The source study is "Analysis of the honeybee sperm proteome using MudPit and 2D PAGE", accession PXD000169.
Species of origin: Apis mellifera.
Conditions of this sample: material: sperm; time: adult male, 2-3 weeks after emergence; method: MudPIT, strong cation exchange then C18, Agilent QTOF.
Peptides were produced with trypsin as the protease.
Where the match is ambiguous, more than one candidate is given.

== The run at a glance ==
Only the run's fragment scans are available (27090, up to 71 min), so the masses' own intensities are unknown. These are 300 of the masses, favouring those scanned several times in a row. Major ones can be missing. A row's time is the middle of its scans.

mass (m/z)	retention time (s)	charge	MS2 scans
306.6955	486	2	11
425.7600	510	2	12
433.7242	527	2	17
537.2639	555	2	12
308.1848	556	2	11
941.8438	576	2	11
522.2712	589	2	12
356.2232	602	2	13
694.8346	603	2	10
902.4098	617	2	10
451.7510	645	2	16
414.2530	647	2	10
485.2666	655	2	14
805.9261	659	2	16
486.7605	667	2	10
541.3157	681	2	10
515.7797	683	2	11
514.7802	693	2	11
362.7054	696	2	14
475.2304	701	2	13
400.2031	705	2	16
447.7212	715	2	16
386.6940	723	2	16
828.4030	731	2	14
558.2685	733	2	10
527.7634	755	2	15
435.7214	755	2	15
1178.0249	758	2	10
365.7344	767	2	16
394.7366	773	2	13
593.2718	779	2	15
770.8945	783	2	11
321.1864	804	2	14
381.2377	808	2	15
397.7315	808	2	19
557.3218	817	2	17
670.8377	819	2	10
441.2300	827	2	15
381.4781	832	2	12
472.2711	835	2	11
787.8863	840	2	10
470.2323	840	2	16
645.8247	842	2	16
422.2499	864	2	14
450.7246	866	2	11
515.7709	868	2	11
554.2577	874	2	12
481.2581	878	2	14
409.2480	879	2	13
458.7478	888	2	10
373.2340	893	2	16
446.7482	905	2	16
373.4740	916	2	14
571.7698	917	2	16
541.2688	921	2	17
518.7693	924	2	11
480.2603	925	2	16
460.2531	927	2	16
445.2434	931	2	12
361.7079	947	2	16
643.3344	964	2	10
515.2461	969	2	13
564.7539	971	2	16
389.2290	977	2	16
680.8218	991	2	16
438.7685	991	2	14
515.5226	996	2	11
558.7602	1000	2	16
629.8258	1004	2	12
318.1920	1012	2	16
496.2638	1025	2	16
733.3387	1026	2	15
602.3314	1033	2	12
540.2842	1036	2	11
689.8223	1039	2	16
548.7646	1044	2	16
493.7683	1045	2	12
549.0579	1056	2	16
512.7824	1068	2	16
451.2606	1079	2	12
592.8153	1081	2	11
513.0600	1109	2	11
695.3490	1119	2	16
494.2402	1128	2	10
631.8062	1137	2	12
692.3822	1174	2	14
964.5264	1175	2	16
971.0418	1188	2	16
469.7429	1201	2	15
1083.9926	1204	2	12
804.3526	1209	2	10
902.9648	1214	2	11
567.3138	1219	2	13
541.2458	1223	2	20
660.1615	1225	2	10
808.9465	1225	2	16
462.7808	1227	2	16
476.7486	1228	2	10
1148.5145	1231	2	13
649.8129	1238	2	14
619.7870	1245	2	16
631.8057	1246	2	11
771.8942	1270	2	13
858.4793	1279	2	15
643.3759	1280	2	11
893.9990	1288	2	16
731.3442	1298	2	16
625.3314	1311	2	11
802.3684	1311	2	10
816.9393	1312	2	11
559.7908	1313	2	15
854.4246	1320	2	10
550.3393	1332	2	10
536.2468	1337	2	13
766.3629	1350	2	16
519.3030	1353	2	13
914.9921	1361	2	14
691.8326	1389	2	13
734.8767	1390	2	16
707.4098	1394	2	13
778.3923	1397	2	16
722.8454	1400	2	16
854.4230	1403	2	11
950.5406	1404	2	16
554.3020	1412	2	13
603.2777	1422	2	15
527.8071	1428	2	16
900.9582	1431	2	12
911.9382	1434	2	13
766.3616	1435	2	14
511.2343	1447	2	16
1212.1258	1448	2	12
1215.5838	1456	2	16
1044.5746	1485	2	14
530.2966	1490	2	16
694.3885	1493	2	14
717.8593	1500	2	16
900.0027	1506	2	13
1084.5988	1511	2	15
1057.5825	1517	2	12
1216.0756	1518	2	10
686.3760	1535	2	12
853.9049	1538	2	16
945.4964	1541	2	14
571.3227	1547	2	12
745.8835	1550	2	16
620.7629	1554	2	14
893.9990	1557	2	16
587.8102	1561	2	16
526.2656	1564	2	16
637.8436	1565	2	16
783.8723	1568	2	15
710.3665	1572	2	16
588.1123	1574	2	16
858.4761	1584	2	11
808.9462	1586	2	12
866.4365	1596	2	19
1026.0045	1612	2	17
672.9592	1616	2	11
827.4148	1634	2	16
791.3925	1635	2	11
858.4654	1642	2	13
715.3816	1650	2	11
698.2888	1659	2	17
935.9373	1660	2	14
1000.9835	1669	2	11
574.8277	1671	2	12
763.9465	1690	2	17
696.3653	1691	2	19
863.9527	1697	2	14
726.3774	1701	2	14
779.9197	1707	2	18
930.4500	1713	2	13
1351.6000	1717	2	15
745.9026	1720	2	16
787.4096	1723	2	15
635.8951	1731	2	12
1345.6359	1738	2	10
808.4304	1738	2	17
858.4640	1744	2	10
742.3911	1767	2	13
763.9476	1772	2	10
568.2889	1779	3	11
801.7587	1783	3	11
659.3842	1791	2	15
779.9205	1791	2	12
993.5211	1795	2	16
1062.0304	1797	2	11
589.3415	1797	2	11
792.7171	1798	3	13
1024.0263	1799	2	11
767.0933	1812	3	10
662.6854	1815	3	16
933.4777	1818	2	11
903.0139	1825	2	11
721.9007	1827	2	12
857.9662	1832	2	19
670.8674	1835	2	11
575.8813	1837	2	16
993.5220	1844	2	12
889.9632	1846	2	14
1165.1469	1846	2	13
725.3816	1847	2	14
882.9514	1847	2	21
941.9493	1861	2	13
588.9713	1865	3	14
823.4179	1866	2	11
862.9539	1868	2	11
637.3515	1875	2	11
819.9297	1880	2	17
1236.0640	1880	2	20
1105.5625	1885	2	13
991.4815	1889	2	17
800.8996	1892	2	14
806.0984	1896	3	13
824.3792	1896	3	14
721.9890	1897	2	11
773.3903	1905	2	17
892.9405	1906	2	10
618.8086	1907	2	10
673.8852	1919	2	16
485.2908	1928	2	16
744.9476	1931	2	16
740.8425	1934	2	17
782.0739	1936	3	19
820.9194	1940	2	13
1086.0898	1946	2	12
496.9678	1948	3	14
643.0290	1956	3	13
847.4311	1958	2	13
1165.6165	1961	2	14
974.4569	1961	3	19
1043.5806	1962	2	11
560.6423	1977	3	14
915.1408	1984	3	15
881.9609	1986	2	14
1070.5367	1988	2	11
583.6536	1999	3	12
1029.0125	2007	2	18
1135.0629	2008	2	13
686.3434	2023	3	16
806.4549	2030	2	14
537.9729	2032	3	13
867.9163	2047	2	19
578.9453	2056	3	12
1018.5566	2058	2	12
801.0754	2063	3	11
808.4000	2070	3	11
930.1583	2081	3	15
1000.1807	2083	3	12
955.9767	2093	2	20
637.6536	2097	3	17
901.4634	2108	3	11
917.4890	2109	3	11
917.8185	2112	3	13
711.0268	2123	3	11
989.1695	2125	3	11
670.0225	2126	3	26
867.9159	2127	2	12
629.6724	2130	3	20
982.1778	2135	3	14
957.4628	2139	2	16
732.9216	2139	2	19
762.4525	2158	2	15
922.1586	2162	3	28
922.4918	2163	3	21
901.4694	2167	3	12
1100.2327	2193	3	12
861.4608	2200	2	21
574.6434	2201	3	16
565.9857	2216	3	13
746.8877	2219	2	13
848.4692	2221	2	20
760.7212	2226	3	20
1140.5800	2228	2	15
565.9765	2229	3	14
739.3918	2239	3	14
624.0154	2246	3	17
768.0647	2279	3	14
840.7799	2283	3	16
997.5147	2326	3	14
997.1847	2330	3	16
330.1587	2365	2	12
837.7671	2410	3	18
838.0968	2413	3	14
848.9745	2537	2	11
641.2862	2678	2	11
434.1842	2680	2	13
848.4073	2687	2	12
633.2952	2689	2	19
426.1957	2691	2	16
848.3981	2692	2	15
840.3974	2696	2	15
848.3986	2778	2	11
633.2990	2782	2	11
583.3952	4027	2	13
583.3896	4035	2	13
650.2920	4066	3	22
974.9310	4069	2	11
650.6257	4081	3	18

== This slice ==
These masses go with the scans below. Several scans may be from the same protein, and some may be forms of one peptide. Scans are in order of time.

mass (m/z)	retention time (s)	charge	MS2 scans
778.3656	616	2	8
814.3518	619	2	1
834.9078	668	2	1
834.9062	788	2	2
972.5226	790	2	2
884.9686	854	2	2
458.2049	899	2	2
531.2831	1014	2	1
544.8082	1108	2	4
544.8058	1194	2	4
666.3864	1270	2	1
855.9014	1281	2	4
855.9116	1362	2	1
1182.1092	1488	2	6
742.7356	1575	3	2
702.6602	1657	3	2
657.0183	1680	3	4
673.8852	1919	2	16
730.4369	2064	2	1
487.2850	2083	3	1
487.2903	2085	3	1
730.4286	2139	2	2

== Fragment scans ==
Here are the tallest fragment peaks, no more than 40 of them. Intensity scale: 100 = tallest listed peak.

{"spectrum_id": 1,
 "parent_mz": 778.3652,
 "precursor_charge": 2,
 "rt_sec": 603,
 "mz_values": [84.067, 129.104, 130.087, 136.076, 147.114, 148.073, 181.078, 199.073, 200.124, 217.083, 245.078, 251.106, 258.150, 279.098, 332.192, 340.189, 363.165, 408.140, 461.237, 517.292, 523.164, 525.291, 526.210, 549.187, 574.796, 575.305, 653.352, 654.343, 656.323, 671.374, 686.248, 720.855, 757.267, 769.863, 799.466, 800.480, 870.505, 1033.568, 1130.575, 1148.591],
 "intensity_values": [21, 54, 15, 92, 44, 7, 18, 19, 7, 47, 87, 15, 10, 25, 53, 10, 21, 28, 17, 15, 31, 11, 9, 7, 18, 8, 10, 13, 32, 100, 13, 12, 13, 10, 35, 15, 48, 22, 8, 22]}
Hits:
* DEYDYAKPLEGQK: 99%
Source protein: Succinate dehydrogenase [ubiquinone] flavoprotein subunit, mitochondrial (408734, A0A7M7M0E1)
Interpreted peaks: y_6+ 671.374; immonium Y 136.076; b_2+ 245.078; y_1-H2O+ 129.104; y_3+ 332.192; y_8+ 870.505; a_2+ 217.083; y_1+ 147.114; y_7+ 799.466; y_11++ 656.323; b_4+ 523.164; b_3+ 408.140; internal-YD 279.098; y_9+ 1033.568; y_10+ 1148.591; y_10++ 574.796; y_4+ 461.237; y_7+ M+1 800.480; internal-YD-CO 251.106; y_1-NH3+ 130.087; y_9++ 517.292; b_6+ 757.267; y_6-NH3+ 654.343; y_12++ 720.855; y_2-NH3+ 258.150; p-NH3++ 769.863; internal-PLE 340.189; y_6-H2O+ 653.352; y_10++ M+1 575.305; y_10-H2O+ 1130.575

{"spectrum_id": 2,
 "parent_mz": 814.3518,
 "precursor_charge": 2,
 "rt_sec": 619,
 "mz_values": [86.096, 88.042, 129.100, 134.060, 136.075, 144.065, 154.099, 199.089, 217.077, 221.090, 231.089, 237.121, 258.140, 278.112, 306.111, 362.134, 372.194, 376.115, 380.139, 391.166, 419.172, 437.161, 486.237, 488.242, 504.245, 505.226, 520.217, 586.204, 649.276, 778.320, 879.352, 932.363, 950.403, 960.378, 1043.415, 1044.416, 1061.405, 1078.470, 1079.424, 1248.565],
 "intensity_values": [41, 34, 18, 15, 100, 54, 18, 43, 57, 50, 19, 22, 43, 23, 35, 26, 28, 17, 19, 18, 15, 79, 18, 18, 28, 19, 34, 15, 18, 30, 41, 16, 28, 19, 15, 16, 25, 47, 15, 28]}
Hits:
* DTYGIQATEEDEEK: 99%
Source protein: Uncharacterized protein LOC100576159 (LOC100576159, A0A7M7MV21)
Interpreted peaks: immonium Y 136.075; b_4+ 437.161; b_2+ 217.077; internal-YG 221.090; y_9+ 1078.470; y_2-H2O+ 258.140; immonium L/I 86.096; y_7+ 879.352; y_4+ 520.217; a_1+ 88.042; y_6+ 778.320; y_8+ 950.403; y_11+ 1248.565; b_3-H2O+ 362.134; y_9-NH3+ 1061.405; b_3+ 380.139; y_5+ 649.276; y_1-H2O+ 129.100; y_8-H2O+ 932.363; b_4-H2O+ 419.172

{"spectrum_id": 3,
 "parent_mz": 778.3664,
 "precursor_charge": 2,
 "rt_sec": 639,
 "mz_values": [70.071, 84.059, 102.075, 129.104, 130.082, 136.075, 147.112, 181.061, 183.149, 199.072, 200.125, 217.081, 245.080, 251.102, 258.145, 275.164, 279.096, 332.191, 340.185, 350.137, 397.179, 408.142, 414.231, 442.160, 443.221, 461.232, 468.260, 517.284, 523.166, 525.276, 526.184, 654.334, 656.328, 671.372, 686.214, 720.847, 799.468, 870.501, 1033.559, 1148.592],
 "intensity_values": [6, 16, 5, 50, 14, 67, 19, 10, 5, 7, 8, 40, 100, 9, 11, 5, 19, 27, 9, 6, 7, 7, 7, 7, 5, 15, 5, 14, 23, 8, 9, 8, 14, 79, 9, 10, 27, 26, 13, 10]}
Same precursor as scan 1. The peaks in common include scan 1's y_6+, y_7+, y_8+, y_9+, y_9++, y_10+, y_11++ and y_12++.
Hits:
* DEYDYAKPLEGQK: 99%
Source protein: Succinate dehydrogenase [ubiquinone] flavoprotein subunit, mitochondrial (408734, A0A7M7M0E1)
Interpreted peaks: b_2+ 245.080; y_6+ 671.372; immonium Y 136.075; y_1-H2O+ 129.104; a_2+ 217.081; y_7+ 799.468; y_3+ 332.191; y_8+ 870.501; b_4+ 523.166; y_1+ 147.112; internal-YD 279.096; y_4+ 461.232; y_1-NH3+ 130.082; y_11++ 656.328; y_9++ 517.284; y_9+ 1033.559; y_2-NH3+ 258.145; y_10+ 1148.592; y_12++ 720.847; b_5+ 686.214; internal-YD-CO 251.102; internal-PLE 340.185; y_6-NH3+ 654.334; b_3+ 408.142; internal-YDY 442.160; internal-DYA 350.137; y_2+ 275.164; y_4-H2O+ 443.221

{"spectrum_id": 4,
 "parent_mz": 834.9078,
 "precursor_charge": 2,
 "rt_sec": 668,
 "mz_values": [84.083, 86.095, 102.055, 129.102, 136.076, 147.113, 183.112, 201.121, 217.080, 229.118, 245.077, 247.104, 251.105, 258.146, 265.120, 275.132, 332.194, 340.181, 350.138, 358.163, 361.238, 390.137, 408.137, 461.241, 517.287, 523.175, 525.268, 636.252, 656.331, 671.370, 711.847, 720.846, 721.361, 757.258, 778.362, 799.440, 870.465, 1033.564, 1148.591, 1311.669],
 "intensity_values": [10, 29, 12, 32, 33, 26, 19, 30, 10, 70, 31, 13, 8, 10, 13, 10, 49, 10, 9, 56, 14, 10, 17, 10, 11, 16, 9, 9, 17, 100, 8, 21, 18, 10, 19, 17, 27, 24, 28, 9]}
Relative to scan 3, the neutral mass is about 113.08 Da heavier. The peaks in common include that scan's y_3+, y_4+, y_6+, y_9+, y_9++, y_10+, y_11++ and y_12++. Moved by the same mass: scan 3's b_2+ to 358.163 (b_3+ here), b_4+ to 636.252 (b_5+ here).
Hits:
* IDEYDYAKPLEGQK: 99%
Source protein: Succinate dehydrogenase [ubiquinone] flavoprotein subunit, mitochondrial (408734, A0A7M7M0E1)
Interpreted peaks: y_6+ 671.370; b_2+ 229.118; b_3+ 358.163; y_3+ 332.194; immonium Y 136.076; y_1-H2O+ 129.102; internal-DE 245.077; a_2+ 201.121; immonium L/I 86.095; y_10+ 1148.591; y_1+ 147.113; y_9+ 1033.564; y_12++ 720.846; y_13++ 778.362; internal-DEY 408.137; y_11++ 656.331; immonium E 102.055; y_9++ 517.287; internal-DE-CO 217.080; immonium K-NH3 84.083; y_2-NH3+ 258.146; y_4+ 461.241; internal-PLE 340.181; b_5+ 636.252; internal-PLEGQ 525.268; internal-DYA 350.138; y_11+ 1311.669; y_12-H2O++ 711.847

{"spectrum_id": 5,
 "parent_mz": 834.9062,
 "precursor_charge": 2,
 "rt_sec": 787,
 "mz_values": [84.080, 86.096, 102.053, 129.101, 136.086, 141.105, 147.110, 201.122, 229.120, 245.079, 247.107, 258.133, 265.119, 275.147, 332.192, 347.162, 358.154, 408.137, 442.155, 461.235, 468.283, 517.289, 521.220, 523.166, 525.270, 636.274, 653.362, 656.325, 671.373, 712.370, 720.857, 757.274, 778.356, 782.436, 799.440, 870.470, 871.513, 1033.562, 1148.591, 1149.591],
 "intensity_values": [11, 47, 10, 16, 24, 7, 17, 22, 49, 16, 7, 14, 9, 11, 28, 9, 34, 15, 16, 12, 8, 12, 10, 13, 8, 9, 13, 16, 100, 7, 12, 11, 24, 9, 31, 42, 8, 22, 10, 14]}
Same precursor as scan 4, but 2 min later. The peaks in common include that scan's y_4+, y_6+, y_9+, y_9++, y_10+, y_11++, y_12++ and y_13++.
Hits:
* IDEYDYAKPLEGQK: 99%
Source protein: Succinate dehydrogenase [ubiquinone] flavoprotein subunit, mitochondrial (408734, A0A7M7M0E1)
Interpreted peaks: y_6+ 671.373; b_2+ 229.120; immonium L/I 86.096; y_8+ 870.470; b_3+ 358.154; y_7+ 799.440; y_3+ 332.192; y_13++ 778.356; a_2+ 201.122; y_9+ 1033.562; y_1+ 147.110; y_1-H2O+ 129.101; y_11++ 656.325; internal-YDY 442.155; internal-DE 245.079; internal-DEY 408.137; y_10+ M+1 1149.591; y_6-H2O+ 653.362; internal-DEYD 523.166; y_9++ 517.289; y_12++ 720.857; y_4+ 461.235; immonium K-NH3 84.080; b_4+ 521.220; immonium E 102.053; y_10+ 1148.591; b_5+ 636.274; y_7-NH3+ 782.436; internal-KPLE 468.283; internal-PLEGQ 525.270

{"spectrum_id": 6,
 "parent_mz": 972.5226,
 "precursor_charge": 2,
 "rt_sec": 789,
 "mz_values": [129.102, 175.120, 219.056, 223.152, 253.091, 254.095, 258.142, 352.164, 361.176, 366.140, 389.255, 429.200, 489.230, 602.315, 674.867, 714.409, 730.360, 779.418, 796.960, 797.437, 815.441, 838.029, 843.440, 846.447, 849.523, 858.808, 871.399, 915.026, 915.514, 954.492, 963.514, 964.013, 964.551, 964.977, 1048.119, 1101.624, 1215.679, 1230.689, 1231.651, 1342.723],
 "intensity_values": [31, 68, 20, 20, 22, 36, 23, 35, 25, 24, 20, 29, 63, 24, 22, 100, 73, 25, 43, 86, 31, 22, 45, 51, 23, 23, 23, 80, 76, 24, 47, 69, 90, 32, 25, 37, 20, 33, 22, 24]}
Hits:
* DHVHLQLHHLPVETIR: 90%
Source protein: Succinate dehydrogenase [ubiquinone] flavoprotein subunit, mitochondrial (408734, A0A7M7M0E1)
Interpreted peaks: y_6+ 714.409; y_8+ 964.551; y_15++ 915.026; y_15++ M+1 915.514; b_6+ 730.360; p-NH3++ 964.013; y_1+ 175.120; b_4+ 489.230; p-H2O++ 963.514; b_7+ 843.440; y_13++ 796.960; y_9+ 1101.624; b_3+ 352.164; b_10+ 1230.689; y_11+ 1342.723; b_5+ 602.315; b_2+ 253.091; y_3+ 389.255

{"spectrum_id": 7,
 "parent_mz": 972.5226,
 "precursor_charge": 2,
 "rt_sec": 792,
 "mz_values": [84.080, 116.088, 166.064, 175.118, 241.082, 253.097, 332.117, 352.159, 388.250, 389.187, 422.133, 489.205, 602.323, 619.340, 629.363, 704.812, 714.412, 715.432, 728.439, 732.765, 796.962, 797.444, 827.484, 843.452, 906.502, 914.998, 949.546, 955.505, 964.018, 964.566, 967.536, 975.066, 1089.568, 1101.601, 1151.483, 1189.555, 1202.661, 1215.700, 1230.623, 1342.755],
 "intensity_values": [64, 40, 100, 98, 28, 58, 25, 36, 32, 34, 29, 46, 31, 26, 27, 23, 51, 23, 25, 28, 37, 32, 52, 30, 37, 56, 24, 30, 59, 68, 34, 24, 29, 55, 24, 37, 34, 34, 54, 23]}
The same precursor as scan 6 and at about the same time. The peaks in common include that scan's b_3+, b_5+, b_7+, y_1+, y_6+, y_8+, y_9+ and y_13++.
Hits:
* DHVHLQLHHLPVETIR: 90%
Source protein: Succinate dehydrogenase [ubiquinone] flavoprotein subunit, mitochondrial (408734, A0A7M7M0E1)
Interpreted peaks: y_1+ 175.118; y_8+ 964.566; p-NH3++ 964.018; b_2+ 253.097; y_15++ 914.998; y_9+ 1101.601; b_10+ 1230.623; y_7+ 827.484; y_6+ 714.412; b_4+ 489.205; y_13++ 796.962; y_15-NH3++ 906.502; b_3+ 352.159; a_10+ 1202.661; b_5+ 602.323; b_7+ 843.452; y_12++ 728.439; y_11+ 1342.755

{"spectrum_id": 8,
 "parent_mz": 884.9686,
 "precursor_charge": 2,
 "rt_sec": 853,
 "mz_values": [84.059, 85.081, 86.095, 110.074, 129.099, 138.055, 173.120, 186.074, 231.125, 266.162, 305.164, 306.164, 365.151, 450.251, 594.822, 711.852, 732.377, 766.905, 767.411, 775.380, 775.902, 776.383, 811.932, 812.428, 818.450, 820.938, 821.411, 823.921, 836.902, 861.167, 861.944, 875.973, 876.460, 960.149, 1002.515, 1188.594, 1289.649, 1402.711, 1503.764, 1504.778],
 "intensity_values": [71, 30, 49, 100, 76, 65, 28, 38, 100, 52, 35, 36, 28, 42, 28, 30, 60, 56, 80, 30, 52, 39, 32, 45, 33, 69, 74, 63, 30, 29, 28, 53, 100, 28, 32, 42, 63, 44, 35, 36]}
Hits:
* KHTLTWARPDGSISIS: 99%
Source protein: Succinate dehydrogenase [ubiquinone] flavoprotein subunit, mitochondrial (408734, A0A7M7M0E1)
Interpreted peaks: p-NH3++ 876.460; immonium H 110.074; b_6+ 767.411; b_7-NH3+ 821.411; y_15++ 820.938; y_12+ 1289.649; b_15-NH3++ 823.921; b_13++ 732.377; b_14-H2O++ 766.905; p-H2O++ 875.973; b_2+ 266.162; b_14++ 775.902; immonium L/I 86.095; y_15-NH3++ 812.428; y_13+ 1402.711; y_11+ 1188.594; y_3+ 306.164; y_14+ M+1 1504.778; y_14+ 1503.764; y_10+ 1002.515; y_15-H2O++ 811.932; y_8+ 775.380; y_11++ 594.822

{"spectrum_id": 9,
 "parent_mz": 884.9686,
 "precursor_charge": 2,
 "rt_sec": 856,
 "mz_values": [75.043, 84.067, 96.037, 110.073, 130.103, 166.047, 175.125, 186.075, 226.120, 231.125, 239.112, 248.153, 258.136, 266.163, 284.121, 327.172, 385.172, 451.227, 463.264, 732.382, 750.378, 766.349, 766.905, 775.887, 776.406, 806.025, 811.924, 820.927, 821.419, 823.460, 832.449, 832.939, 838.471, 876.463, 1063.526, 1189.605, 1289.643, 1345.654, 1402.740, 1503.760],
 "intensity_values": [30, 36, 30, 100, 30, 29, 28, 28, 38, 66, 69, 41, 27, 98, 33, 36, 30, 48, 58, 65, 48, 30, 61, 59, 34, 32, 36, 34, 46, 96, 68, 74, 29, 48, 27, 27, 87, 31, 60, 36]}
The same precursor as scan 8 and at about the same time. The peaks in common include scan 8's b_2+, b_13++, b_14++, y_12+, y_13+, y_14+ and y_15++.
Hits:
* KHTLTWARPDGSISIS: 99%
Source protein: Succinate dehydrogenase [ubiquinone] flavoprotein subunit, mitochondrial (408734, A0A7M7M0E1)
Interpreted peaks: immonium H 110.073; b_2+ 266.163; b_15-H2O++ 823.460; y_12+ 1289.643; b_15++ M+1 832.939; internal-HT 239.112; b_15++ 832.449; b_13++ 732.382; b_14-H2O++ 766.905; y_13+ 1402.740; b_14++ 775.887; b_4-NH3+ 463.264; p-NH3++ 876.463; b_6-NH3+ 750.378; b_7-NH3+ 821.419; b_2-H2O+ 248.153; y_15-H2O++ 811.924; y_14+ 1503.760; y_15++ 820.927; b_7+ 838.471; b_10-NH3+ 1189.605

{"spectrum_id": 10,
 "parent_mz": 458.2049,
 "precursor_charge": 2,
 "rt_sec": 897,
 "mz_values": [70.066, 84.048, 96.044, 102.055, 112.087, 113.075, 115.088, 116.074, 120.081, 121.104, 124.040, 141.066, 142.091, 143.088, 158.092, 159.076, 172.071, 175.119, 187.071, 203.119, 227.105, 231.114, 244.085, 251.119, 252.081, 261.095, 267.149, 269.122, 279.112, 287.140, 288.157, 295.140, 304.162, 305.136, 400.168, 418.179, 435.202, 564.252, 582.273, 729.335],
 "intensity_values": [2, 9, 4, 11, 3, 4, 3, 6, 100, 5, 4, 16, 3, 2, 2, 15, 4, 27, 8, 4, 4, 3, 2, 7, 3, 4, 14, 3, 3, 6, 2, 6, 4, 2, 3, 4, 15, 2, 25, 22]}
Hits:
* GEFFMER: 99%
Source protein: Succinate dehydrogenase [ubiquinone] flavoprotein subunit, mitochondrial (408734, A0A7M7M0E1)
Interpreted peaks: immonium F 120.081; y_1+ 175.119; y_4+ 582.273; y_5+ 729.335; a_2+ 159.076; y_3+ 435.202; internal-FF-CO 267.149; immonium E 102.055; b_2+ 187.071; internal-FM-CO 251.119; internal-FF 295.140; internal-ME 261.095; y_3-NH3+ 418.179; y_2+ 304.162; internal-FM 279.112; immonium R-NH3 112.087; y_1-NH3+ 158.092; y_4-H2O+ 564.252

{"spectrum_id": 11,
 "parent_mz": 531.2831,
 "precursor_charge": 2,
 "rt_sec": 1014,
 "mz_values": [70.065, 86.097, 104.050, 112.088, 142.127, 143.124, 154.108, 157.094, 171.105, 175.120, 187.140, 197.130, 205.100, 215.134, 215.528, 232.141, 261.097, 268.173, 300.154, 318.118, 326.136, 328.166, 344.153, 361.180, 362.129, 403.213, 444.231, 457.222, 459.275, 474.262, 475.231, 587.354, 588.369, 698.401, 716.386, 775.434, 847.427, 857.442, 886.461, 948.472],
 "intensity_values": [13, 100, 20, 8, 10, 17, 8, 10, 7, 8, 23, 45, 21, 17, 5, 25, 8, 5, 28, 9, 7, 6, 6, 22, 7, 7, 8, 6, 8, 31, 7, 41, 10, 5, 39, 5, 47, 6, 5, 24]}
Hits:
* ITMEILEGR: 99%
Source protein: Succinate dehydrogenase [ubiquinone] flavoprotein subunit, mitochondrial (408734, A0A7M7M0E1)
Interpreted peaks: immonium L/I 86.097; y_7+ 847.427; b_2-H2O+ 197.130; y_5+ 587.354; y_6+ 716.386; y_4+ 474.262; internal-LEG 300.154; y_2+ 232.141; y_8+ 948.472; a_2+ 187.140; y_3+ 361.180; immonium M 104.050; b_2+ 215.134; immonium R-NH3 112.088; y_1+ 175.120; b_4+ 475.231; y_3-NH3+ 344.153; b_3-H2O+ 328.166; b_4-H2O+ 457.222; y_6-H2O+ 698.401

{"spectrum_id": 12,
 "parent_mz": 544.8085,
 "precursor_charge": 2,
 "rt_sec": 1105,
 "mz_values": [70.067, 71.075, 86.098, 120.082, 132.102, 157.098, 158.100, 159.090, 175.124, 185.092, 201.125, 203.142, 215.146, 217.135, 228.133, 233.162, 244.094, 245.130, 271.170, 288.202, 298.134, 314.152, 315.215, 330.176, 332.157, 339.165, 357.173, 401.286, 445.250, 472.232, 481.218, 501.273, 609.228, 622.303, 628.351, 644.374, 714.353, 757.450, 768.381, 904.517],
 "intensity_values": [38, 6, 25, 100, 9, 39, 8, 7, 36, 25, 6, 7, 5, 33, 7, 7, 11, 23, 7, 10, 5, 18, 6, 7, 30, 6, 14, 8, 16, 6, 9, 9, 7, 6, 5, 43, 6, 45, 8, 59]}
Hits:
* SPFINEIIR: 99%
Source protein: Uncharacterized protein LOC100576159 (LOC100576159, A0A7M7MV21)
Interpreted peaks: immonium F 120.082; y_7+ 904.517; y_6+ 757.450; y_5+ 644.374; a_2+ 157.098; immonium P 70.067; y_1+ 175.124; internal-PF-CO 217.135; b_3+ 332.157; immonium L/I 86.098; b_2+ 185.092; internal-PF 245.130; b_3-H2O+ 314.152; b_4+ 445.250; internal-INE 357.173; internal-NE 244.094; y_2+ 288.202; y_8++ 501.273; a_2+ M+1 158.100; y_3+ 401.286; internal-IN 228.133; y_2-NH3+ 271.170; internal-INE-H2O 339.165

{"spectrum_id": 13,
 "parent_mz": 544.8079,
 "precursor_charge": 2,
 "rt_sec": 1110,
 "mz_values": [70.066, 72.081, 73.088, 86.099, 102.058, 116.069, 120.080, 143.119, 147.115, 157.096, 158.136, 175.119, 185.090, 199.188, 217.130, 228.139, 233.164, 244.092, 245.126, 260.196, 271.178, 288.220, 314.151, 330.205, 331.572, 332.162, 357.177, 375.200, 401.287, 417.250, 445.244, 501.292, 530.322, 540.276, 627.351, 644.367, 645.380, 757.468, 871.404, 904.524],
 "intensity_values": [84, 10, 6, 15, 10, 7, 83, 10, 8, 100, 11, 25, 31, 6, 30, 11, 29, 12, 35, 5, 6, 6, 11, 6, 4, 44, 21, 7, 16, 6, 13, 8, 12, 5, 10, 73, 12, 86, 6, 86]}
The same precursor as scan 12 and at about the same time. The peaks in common include scan 12's b_2+, b_3+, b_4+, y_1+, y_3+, y_5+, y_6+ and y_7+.
Hits:
* SPFINEIIR: 98%
Source protein: Uncharacterized protein LOC100576159 (LOC100576159, A0A7M7MV21)
Interpreted peaks: a_2+ 157.096; y_6+ 757.468; y_7+ 904.524; immonium P 70.066; immonium F 120.080; y_5+ 644.367; b_3+ 332.162; internal-PF 245.126; b_2+ 185.090; internal-PF-CO 217.130; y_1+ 175.119; internal-INE 357.177; y_3+ 401.287; immonium L/I 86.099; b_4+ 445.244; y_5+ M+1 645.380; y_4+ 530.322; internal-NE 244.092; b_3-H2O+ 314.151; internal-IN 228.139; immonium E 102.058; y_5-NH3+ 627.351; y_8++ 501.292; internal-FIN 375.200; y_2-NH3+ 271.178; a_4+ 417.250

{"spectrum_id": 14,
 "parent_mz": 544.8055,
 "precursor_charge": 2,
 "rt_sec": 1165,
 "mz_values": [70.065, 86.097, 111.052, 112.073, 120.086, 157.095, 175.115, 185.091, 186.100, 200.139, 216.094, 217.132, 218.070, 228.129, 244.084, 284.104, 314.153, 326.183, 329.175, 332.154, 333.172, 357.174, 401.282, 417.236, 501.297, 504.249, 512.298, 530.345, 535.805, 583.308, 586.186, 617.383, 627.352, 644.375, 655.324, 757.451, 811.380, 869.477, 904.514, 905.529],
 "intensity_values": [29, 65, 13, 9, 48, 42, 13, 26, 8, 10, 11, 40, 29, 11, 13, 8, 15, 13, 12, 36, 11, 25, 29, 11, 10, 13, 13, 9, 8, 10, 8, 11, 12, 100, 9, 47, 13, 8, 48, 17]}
The same precursor as scan 13. Shared peaks include that scan's b_2+, b_3+, y_1+, y_3+, y_5+, y_6+, y_7+ and y_8++.
Hits:
* SPFINEIIR: 99%
Source protein: Uncharacterized protein LOC100576159 (LOC100576159, A0A7M7MV21)
Interpreted peaks: y_5+ 644.375; immonium L/I 86.097; y_7+ 904.514; y_6+ 757.451; a_2+ 157.095; b_3+ 332.154; y_3+ 401.282; immonium P 70.065; b_2+ 185.091; internal-INE 357.174; y_7+ M+1 905.529; b_3-H2O+ 314.153; internal-FINE 504.249; y_1+ 175.115; y_4-H2O+ 512.298; y_5-NH3+ 627.352; internal-IN 228.129; internal-IN-CO 200.139; y_8++ 501.297; y_4+ 530.345; p-H2O++ 535.805

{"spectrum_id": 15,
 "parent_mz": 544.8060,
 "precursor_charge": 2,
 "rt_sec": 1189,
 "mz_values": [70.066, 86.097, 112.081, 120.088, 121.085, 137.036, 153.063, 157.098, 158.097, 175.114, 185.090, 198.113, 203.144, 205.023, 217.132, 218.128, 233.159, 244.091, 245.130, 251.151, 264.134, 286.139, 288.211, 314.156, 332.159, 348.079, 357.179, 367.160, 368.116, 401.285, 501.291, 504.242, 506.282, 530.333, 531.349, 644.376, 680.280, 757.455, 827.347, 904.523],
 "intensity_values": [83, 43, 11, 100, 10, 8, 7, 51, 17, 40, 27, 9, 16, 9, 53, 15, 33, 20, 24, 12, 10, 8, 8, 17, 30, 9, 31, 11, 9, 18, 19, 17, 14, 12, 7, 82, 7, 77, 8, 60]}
The same precursor as scan 14 and at about the same time. The peaks in common include scan 14's b_3+, y_1+, y_3+, y_4+, y_5+, y_6+, y_7+ and y_8++.
Hits:
* SPFINEIIR: 99%
Source protein: Uncharacterized protein LOC100576159 (LOC100576159, A0A7M7MV21)
Interpreted peaks: immonium P 70.066; y_5+ 644.376; y_6+ 757.455; y_7+ 904.523; internal-PF-CO 217.132; a_2+ 157.098; immonium L/I 86.097; y_1+ 175.114; internal-INE 357.179; b_3+ 332.159; b_2+ 185.090; internal-PF 245.130; internal-NE 244.091; y_8++ 501.291; y_3+ 401.285; b_3-H2O+ 314.156; internal-FINE 504.242; y_1-NH3+ 158.097; y_4+ 530.333; y_2+ 288.211

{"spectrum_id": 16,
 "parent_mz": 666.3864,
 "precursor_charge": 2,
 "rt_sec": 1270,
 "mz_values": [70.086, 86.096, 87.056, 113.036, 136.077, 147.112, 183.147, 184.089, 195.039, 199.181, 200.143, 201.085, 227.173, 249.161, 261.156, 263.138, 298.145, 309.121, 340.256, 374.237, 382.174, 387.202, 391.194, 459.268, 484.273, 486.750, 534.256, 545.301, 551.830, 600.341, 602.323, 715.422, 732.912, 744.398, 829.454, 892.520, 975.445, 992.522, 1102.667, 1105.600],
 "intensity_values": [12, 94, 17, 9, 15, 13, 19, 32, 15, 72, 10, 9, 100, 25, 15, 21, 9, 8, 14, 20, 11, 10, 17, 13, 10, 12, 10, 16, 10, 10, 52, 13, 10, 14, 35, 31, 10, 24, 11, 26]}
Hits:
* ILLYNIGGNIGGK: 99%
Source protein: Uncharacterized protein LOC100576159 (LOC100576159, A0A7M7MV21)
Interpreted peaks: b_2+ 227.173; immonium L/I 86.096; a_2+ 199.181; y_7+ 602.323; y_9+ 829.454; y_11+ 1105.600; y_10+ 992.522; y_4+ 374.237; internal-LYN 391.194; immonium N 87.056; y_6+ 545.301; immonium Y 136.077; y_3+ 261.156; b_3+ 340.256; y_1+ 147.112; y_8+ 715.422; b_5-NH3+ 600.341

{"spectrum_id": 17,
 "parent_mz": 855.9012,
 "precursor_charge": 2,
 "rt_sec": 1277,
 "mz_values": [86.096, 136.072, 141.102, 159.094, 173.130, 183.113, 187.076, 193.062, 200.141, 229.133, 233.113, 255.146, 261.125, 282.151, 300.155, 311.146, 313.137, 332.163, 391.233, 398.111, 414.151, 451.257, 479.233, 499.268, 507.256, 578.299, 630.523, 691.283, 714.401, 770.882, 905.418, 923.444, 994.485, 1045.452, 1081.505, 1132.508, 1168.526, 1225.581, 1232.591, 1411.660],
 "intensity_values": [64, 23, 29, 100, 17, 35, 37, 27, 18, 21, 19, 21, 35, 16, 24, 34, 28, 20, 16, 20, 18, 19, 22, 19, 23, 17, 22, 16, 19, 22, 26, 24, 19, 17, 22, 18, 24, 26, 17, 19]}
Hits:
* APYFVIDTIAEDDNK: 90%
Source protein: Uncharacterized protein LOC100576159 (LOC100576159, A0A7M7MV21)
Interpreted peaks: immonium L/I 86.096; a_2+ 141.102; y_8+ 905.418; internal-PYFV 507.256; b_4+ 479.233; b_3+ 332.163; y_11+ 1232.591; b_5+ 578.299; y_6+ 691.283

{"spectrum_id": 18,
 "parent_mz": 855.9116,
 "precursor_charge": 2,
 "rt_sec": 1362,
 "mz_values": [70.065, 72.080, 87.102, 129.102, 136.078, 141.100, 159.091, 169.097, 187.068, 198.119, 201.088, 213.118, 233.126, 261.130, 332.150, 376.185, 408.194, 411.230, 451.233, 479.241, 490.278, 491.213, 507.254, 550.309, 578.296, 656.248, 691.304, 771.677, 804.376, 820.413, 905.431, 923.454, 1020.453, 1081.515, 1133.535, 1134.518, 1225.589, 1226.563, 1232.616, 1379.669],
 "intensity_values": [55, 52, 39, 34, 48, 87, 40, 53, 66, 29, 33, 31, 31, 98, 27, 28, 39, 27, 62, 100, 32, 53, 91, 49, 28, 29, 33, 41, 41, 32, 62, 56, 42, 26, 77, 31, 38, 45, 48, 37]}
Same precursor as scan 17. Shared peaks include scan 17's b_4+, b_5+, y_8+ and y_11+.
Hits:
* APYFVIDTIAEDDNK: 99%
Source protein: Uncharacterized protein LOC100576159 (LOC100576159, A0A7M7MV21)
Interpreted peaks: b_4+ 479.241; a_2+ 141.100; y_10+ 1133.535; a_4+ 451.233; y_8+ 905.431; immonium P 70.065; b_2+ 169.097; y_4+ 491.213; immonium V 72.080; a_5+ 550.309; y_11+ 1232.616; immonium Y 136.078; y_9+ 1020.453; y_7+ 804.376; internal-PYF 408.194; y_12+ 1379.669; y_1-H2O+ 129.102; internal-AE 201.088; y_6+ 691.304; y_14++ 820.413; b_5+ 578.296; y_3+ 376.185

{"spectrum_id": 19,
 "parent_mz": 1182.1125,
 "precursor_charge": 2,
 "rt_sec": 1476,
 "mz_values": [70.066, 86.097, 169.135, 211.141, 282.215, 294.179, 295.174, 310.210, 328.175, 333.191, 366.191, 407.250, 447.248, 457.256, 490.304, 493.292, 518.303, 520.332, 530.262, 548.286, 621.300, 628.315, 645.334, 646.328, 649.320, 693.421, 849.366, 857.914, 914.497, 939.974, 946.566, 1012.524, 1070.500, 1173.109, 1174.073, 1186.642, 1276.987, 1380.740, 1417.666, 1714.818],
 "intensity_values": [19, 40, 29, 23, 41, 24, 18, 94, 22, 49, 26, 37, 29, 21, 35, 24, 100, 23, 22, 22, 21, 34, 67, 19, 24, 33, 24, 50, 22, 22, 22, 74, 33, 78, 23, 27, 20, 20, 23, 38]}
Hits:
* EPIPVIPTVHYNMGGIPTNWK: 90%
Source protein: Succinate dehydrogenase [ubiquinone] flavoprotein subunit, mitochondrial (408734, A0A7M7M0E1)
Interpreted peaks: b_5-H2O+ 518.303; internal-IPV 310.210; p-H2O++ 1173.109; y_18++ 1012.524; y_5+ 645.334; y_15++ 857.914; y_2+ 333.191; immonium L/I 86.097; y_15+ 1714.818; y_5-NH3+ 628.315; y_3+ 447.248; internal-PI 211.141; y_12+ 1417.666; y_16++ 914.497; y_4-H2O+ 530.262; y_4+ 548.286; b_9+ 946.566; immonium P 70.066; y_5+ M+1 646.328

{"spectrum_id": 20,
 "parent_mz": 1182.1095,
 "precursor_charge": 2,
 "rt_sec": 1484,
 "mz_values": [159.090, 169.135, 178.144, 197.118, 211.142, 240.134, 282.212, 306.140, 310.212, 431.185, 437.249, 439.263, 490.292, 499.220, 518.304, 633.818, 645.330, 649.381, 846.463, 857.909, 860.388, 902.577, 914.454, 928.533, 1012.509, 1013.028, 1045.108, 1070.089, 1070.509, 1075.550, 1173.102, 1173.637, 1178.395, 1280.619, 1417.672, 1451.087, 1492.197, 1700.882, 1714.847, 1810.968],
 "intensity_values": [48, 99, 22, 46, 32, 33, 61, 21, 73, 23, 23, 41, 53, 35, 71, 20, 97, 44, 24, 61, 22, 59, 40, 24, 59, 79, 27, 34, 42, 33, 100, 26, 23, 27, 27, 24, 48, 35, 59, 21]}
Same precursor as scan 19 and at about the same time. Shared peaks include scan 19's y_5+, y_12+, y_15+, y_15++ and y_18++.
Hits:
* EPIPVIPTVHYNMGGIPTNWK: 90%
Source protein: Succinate dehydrogenase [ubiquinone] flavoprotein subunit, mitochondrial (408734, A0A7M7M0E1)
Interpreted peaks: p-H2O++ 1173.102; y_5+ 645.330; internal-IPV 310.212; b_5-H2O+ 518.304; y_15++ 857.909; y_18++ 1012.509; y_15+ 1714.847; immonium W 159.090; b_6+ 649.381; y_16++ 914.454; internal-PTNW 499.220; b_16-H2O+ 1700.882; internal-PI 211.142; y_11+ 1280.619; y_12+ 1417.672; p-NH3++ 1173.637; b_9-H2O+ 928.533; b_4+ 437.249

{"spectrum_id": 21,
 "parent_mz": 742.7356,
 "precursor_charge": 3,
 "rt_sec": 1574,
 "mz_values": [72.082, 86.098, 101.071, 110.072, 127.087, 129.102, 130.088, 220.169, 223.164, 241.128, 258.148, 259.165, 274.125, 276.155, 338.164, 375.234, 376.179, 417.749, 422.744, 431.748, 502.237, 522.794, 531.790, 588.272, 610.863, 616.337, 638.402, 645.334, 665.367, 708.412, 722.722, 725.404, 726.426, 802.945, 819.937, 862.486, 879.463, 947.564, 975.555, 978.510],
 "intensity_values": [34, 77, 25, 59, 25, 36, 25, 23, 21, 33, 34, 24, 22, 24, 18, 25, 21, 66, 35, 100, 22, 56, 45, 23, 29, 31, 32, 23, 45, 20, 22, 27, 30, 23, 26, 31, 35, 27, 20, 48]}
Hits:
* TRLPGISHLSWVFSGVNVEK: 99%
Source protein: Succinate dehydrogenase [ubiquinone] flavoprotein subunit, mitochondrial (408734, A0A7M7M0E1)
Interpreted peaks: b_8++ 431.748; immonium L/I 86.098; immonium H 110.072; b_10-H2O++ 522.794; y_9+ 978.510; b_10++ 531.790; b_12-H2O++ 665.367; y_1-H2O+ 129.102; b_8-H2O++ 422.744; y_8+ 879.463; immonium V 72.082; b_2+ 258.148; b_2-NH3+ 241.128; b_6+ 638.402; b_8+ 862.486; b_11-NH3++ 616.337; a_9+ 947.564; b_7+ 725.404; b_15++ 819.937; y_3+ 375.234; y_1-NH3+ 130.088; y_2+ 276.155; y_6+ 645.334; b_7-NH3+ 708.412; b_9+ 975.555

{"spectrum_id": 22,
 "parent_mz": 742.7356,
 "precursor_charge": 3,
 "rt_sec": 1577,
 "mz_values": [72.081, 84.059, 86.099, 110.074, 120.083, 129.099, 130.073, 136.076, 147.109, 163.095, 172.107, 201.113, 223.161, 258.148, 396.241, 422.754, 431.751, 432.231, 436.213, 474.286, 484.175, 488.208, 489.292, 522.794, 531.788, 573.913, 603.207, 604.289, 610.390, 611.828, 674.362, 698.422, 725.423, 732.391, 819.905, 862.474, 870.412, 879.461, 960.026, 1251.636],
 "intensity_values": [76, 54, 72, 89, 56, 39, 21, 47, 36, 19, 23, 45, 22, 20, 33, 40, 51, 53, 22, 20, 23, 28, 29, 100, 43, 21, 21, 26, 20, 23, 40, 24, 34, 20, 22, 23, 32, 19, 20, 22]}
The same precursor as scan 21 and at about the same time. Shared peaks include scan 21's b_2+, b_8+, b_8++, b_10++ and y_8+.
Hits:
* TRLPGISHLSWVFSGVNVEK: 90%
Source protein: Succinate dehydrogenase [ubiquinone] flavoprotein subunit, mitochondrial (408734, A0A7M7M0E1)
Interpreted peaks: b_10-H2O++ 522.794; immonium H 110.074; immonium V 72.081; immonium L/I 86.099; immonium F 120.083; b_8++ 431.751; b_10++ 531.788; b_8-H2O++ 422.754; b_12++ 674.362; y_1-H2O+ 129.099; y_1+ 147.109; b_7+ 725.423; b_8+ 862.474; b_15++ 819.905; y_11+ 1251.636; y_2-NH3++ 130.073; b_2+ 258.148; y_7+ 732.391; y_8+ 879.461

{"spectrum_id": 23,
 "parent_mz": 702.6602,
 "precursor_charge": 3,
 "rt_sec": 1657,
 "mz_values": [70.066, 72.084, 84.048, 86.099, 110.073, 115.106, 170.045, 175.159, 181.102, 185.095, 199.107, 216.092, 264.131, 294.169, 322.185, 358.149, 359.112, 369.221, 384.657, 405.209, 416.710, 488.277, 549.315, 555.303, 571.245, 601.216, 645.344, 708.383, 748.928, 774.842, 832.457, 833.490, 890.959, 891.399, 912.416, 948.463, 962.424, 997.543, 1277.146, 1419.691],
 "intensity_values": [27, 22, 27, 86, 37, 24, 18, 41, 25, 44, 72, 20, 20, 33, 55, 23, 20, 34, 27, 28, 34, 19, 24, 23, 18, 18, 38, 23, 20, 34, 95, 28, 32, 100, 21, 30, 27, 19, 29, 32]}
Hits:
* IPDPTYHGYDDPWNIFR: 85%
Source protein: Uncharacterized protein LOC100576159 (LOC100576159, A0A7M7MV21)
Interpreted peaks: y_6+ 832.457; immonium L/I 86.099; y_2+ 322.185; immonium H 110.073; y_11+ 1419.691; b_4-H2O+ 405.209; immonium P 70.066; y_4+ 549.315; internal-YHG 358.149; b_10-H2O++ 571.245

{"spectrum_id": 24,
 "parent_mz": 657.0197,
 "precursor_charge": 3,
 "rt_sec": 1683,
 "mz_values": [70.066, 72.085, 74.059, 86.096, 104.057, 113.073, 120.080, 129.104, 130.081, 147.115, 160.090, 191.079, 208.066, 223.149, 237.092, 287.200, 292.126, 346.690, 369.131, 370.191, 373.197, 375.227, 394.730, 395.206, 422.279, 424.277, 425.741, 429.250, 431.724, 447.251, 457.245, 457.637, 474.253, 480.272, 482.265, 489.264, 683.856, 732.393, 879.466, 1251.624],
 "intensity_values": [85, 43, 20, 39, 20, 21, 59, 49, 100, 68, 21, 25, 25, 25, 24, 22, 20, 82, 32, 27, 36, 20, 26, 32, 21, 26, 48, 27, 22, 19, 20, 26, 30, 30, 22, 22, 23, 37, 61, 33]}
Relative to scan 22, the neutral mass is about 257.15 Da lighter. Recurring here: that scan's y_1+, y_7+, y_8+ and y_11+.
Hits:
* LPGISHLSWVFSGVNVEK: 90%
Source protein: Succinate dehydrogenase [ubiquinone] flavoprotein subunit, mitochondrial (408734, A0A7M7M0E1)
Interpreted peaks: immonium P 70.066; y_1+ 147.115; y_8+ 879.466; immonium F 120.080; y_1-H2O+ 129.104; immonium L/I 86.096; y_7+ 732.393; y_11+ 1251.624; internal-GISH 395.206; y_4+ 489.264; y_8-NH3++ 431.724; y_1++ 74.059; internal-FSG 292.126; y_3+ 375.227

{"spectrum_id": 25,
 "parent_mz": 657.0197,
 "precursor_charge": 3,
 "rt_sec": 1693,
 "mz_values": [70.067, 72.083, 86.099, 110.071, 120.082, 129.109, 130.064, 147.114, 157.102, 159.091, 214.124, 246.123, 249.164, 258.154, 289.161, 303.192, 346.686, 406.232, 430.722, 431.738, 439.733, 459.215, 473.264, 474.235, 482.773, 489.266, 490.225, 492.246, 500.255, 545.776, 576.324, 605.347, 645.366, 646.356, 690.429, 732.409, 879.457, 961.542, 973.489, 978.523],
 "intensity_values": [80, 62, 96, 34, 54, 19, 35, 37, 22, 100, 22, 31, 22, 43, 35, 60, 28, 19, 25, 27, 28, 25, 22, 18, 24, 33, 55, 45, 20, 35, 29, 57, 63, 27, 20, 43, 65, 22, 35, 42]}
Same precursor as scan 24 and at about the same time. The peaks in common include scan 24's y_1+, y_4+, y_7+ and y_8+.
Hits:
* LPGISHLSWVFSGVNVEK: 90%
Source protein: Succinate dehydrogenase [ubiquinone] flavoprotein subunit, mitochondrial (408734, A0A7M7M0E1)
Interpreted peaks: immonium W 159.091; immonium L/I 86.099; immonium P 70.067; y_8+ 879.457; y_6+ 645.366; immonium V 72.083; b_6+ 605.347; immonium F 120.082; y_7+ 732.409; y_2-H2O+ 258.154; y_9+ 978.523; y_1+ 147.114; y_2-NH3++ 130.064; immonium H 110.071; y_4+ 489.266; y_8-NH3++ 431.738; internal-VN 214.124; y_9-NH3+ 961.542

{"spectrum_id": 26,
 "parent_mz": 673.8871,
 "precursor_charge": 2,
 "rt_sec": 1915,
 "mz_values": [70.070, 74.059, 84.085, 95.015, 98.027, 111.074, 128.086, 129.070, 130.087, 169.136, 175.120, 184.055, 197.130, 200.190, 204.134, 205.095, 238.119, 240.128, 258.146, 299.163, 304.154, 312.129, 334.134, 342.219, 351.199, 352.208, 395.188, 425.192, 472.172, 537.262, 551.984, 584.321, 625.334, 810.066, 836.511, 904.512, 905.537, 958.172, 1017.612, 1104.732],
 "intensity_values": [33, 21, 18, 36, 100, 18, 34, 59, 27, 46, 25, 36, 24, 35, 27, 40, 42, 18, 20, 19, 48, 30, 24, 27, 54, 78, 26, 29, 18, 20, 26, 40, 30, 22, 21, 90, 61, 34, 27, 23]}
Hits:
* GANSLLELVVFGK: 85%
Source protein: Succinate dehydrogenase [ubiquinone] flavoprotein subunit, mitochondrial (408734, A0A7M7M0E1)
Interpreted peaks: b_2+ 129.070; y_3+ 351.199; b_4-H2O+ 312.129; y_1-NH3+ 130.087; y_2+ 204.134; y_9+ 1017.612

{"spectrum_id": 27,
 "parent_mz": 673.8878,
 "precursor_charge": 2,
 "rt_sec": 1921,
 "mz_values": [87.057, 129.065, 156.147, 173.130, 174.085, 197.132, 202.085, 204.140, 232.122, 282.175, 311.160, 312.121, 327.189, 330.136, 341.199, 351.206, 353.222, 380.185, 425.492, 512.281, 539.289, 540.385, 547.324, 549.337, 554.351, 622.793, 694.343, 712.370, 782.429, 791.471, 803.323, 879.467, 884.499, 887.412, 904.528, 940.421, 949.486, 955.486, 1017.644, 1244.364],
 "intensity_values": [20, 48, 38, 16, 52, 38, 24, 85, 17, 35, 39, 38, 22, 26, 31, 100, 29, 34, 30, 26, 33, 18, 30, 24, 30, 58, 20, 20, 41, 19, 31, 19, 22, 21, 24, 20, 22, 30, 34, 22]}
Same precursor as scan 26 and at about the same time. Recurring here: that scan's b_2+, y_2+ and y_3+.
Hits:
* GANSLLELVVFGK: 99%
Source protein: Succinate dehydrogenase [ubiquinone] flavoprotein subunit, mitochondrial (408734, A0A7M7M0E1)
Interpreted peaks: y_3+ 351.206; y_2+ 204.140; b_2+ 129.065; b_4-H2O+ 312.121; y_9+ 1017.644; b_6-NH3+ 539.289; b_4+ 330.136; y_5+ 549.337; y_8+ 904.528; immonium N 87.057; y_7+ 791.471; b_9-H2O+ 879.467

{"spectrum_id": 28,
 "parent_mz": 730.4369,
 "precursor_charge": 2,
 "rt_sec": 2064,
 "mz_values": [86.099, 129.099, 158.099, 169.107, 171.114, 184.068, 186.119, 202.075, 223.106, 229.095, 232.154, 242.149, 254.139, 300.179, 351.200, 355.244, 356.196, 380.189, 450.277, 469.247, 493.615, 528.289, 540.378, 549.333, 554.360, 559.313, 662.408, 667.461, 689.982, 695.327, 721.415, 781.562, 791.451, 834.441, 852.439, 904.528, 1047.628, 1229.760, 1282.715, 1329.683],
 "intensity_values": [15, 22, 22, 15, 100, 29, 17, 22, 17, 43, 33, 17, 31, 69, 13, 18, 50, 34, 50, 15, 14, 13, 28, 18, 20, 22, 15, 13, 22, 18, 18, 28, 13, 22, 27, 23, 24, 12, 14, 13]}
Compared with scan 27, the neutral mass is about 113.10 Da heavier. Shared peaks include scan 27's y_3+, y_5+ and y_8+.
Hits:
* LGANSLLELVVFGK: 90%
Source protein: Succinate dehydrogenase [ubiquinone] flavoprotein subunit, mitochondrial (408734, A0A7M7M0E1)
Interpreted peaks: b_2+ 171.114; b_4+ 356.196; y_4+ 450.277; y_8+ 904.528; y_1-H2O+ 129.099; y_5+ 549.333; p-H2O++ 721.415; y_2-H2O+ 186.119; b_3+ 242.149; y_6+ 662.408; immonium L/I 86.099; y_7+ 791.451; y_3+ 351.200; y_13-NH3+ 1329.683

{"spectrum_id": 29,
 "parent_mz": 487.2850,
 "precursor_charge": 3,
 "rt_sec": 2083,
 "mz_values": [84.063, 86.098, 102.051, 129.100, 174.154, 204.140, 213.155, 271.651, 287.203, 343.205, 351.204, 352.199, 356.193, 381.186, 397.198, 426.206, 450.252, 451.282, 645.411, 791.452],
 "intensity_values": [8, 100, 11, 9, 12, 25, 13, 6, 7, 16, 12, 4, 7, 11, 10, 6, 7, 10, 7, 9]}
Same neutral mass as scan 28, in a different charge state and at about the same time. Recurring here: scan 28's b_4+, y_3+ and y_7+.
Hits:
* LGANSLLELVVFGK: 90%
Source protein: Succinate dehydrogenase [ubiquinone] flavoprotein subunit, mitochondrial (408734, A0A7M7M0E1)
Interpreted peaks: immonium L/I 86.098; y_2+ 204.140; y_3+ 351.204; y_7+ 791.452; y_1-H2O+ 129.100; b_4+ 356.193; y_6-NH3+ 645.411; b_5-NH3+ 426.206

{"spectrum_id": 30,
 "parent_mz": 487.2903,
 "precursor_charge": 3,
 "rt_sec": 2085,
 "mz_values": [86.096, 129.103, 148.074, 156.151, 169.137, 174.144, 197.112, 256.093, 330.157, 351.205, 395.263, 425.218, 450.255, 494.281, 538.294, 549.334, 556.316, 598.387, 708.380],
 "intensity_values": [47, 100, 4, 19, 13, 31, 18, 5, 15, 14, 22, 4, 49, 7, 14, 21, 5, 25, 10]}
Hits:
* LGANSLLELVVFGK: 90%
Source protein: Succinate dehydrogenase [ubiquinone] flavoprotein subunit, mitochondrial (408734, A0A7M7M0E1)
Interpreted peaks: y_1-H2O+ 129.103; y_4+ 450.255; immonium L/I 86.096; y_5+ 549.334; y_3+ 351.205; b_6-H2O+ 538.294; b_6+ 556.316; b_5-H2O+ 425.218

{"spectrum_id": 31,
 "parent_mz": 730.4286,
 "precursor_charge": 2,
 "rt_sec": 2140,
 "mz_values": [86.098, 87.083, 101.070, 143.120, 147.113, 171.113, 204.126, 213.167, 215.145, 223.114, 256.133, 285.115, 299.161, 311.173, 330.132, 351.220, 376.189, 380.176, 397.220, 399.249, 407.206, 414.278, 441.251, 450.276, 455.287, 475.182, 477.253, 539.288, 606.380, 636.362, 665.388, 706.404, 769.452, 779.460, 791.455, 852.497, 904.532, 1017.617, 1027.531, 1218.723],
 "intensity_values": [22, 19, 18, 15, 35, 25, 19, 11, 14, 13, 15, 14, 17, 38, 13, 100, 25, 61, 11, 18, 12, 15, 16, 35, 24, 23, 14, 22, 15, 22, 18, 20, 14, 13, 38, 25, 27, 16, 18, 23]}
The same precursor as scan 28. The peaks in common include scan 28's b_2+, y_4+, y_7+ and y_8+.
Hits:
* LGANSLLELVVFGK: 99%
Source protein: Succinate dehydrogenase [ubiquinone] flavoprotein subunit, mitochondrial (408734, A0A7M7M0E1)
Interpreted peaks: y_7+ 791.455; y_1+ 147.113; y_4+ 450.276; y_8+ 904.532; b_2+ 171.113; internal-LELV 455.287; y_11+ 1218.723; immonium L/I 86.098; b_6-NH3+ 539.288; y_12-H2O++ 636.362; y_13-NH3++ 665.388; y_9+ 1017.617; a_2+ 143.120

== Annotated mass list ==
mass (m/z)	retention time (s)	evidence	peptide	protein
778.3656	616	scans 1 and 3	DEYDYAKPLEGQK	Succinate dehydrogenase [ubiquinone] flavoprotein subunit, mitochondrial (A0A7M7M0E1)
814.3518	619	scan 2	DTYGIQATEEDEEK	Uncharacterized protein LOC100576159 (A0A7M7MV21)
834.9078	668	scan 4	IDEYDYAKPLEGQK	Succinate dehydrogenase [ubiquinone] flavoprotein subunit, mitochondrial (A0A7M7M0E1)
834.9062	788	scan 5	IDEYDYAKPLEGQK	Succinate dehydrogenase [ubiquinone] flavoprotein subunit, mitochondrial (A0A7M7M0E1)
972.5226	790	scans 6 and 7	DHVHLQLHHLPVETIR	Succinate dehydrogenase [ubiquinone] flavoprotein subunit, mitochondrial (A0A7M7M0E1)
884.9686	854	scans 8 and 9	KHTLTWARPDGSISIS	Succinate dehydrogenase [ubiquinone] flavoprotein subunit, mitochondrial (A0A7M7M0E1)
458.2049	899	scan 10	GEFFMER	Succinate dehydrogenase [ubiquinone] flavoprotein subunit, mitochondrial (A0A7M7M0E1)
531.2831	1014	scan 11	ITMEILEGR	Succinate dehydrogenase [ubiquinone] flavoprotein subunit, mitochondrial (A0A7M7M0E1)
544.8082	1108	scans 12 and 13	SPFINEIIR	Uncharacterized protein LOC100576159 (A0A7M7MV21)
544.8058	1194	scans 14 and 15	SPFINEIIR	Uncharacterized protein LOC100576159 (A0A7M7MV21)
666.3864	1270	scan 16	ILLYNIGGNIGGK	Uncharacterized protein LOC100576159 (A0A7M7MV21)
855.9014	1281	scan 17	APYFVIDTIAEDDNK	Uncharacterized protein LOC100576159 (A0A7M7MV21)
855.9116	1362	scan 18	APYFVIDTIAEDDNK	Uncharacterized protein LOC100576159 (A0A7M7MV21)
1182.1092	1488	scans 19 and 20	EPIPVIPTVHYNMGGIPTNWK	Succinate dehydrogenase [ubiquinone] flavoprotein subunit, mitochondrial (A0A7M7M0E1)
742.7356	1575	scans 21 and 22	TRLPGISHLSWVFSGVNVEK	Succinate dehydrogenase [ubiquinone] flavoprotein subunit, mitochondrial (A0A7M7M0E1)
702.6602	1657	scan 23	IPDPTYHGYDDPWNIFR	Uncharacterized protein LOC100576159 (A0A7M7MV21)
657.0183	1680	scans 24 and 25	LPGISHLSWVFSGVNVEK	Succinate dehydrogenase [ubiquinone] flavoprotein subunit, mitochondrial (A0A7M7M0E1)
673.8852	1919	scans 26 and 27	GANSLLELVVFGK	Succinate dehydrogenase [ubiquinone] flavoprotein subunit, mitochondrial (A0A7M7M0E1)
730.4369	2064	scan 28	LGANSLLELVVFGK	Succinate dehydrogenase [ubiquinone] flavoprotein subunit, mitochondrial (A0A7M7M0E1)
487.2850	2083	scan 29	LGANSLLELVVFGK	Succinate dehydrogenase [ubiquinone] flavoprotein subunit, mitochondrial (A0A7M7M0E1)
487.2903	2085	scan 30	LGANSLLELVVFGK	Succinate dehydrogenase [ubiquinone] flavoprotein subunit, mitochondrial (A0A7M7M0E1)
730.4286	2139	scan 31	LGANSLLELVVFGK	Succinate dehydrogenase [ubiquinone] flavoprotein subunit, mitochondrial (A0A7M7M0E1)

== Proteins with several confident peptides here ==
- Scans 1, 3, 4, 5, 6, 7, 8, 9, 10, 11, 19, 20, 21, 22, 24, 25, 26, 27, 28, 29, 30 and 31: 11 peptides of Succinate dehydrogenase [ubiquinone] flavoprotein subunit, mitochondrial (408734, A0A7M7M0E1). These scans cover residues 322-328, 346-354, 361-417, 451-464, 601-614 and 624-639 of its 663 residues.
- Scans 2, 12, 13, 14, 15, 16, 17, 18 and 23: 5 peptides of Uncharacterized protein LOC100576159 (LOC100576159, A0A7M7MV21). These scans cover residues 670-684, 824-832, 987-1003, 1424-1436 and 1528-1541 of its 2097 residues.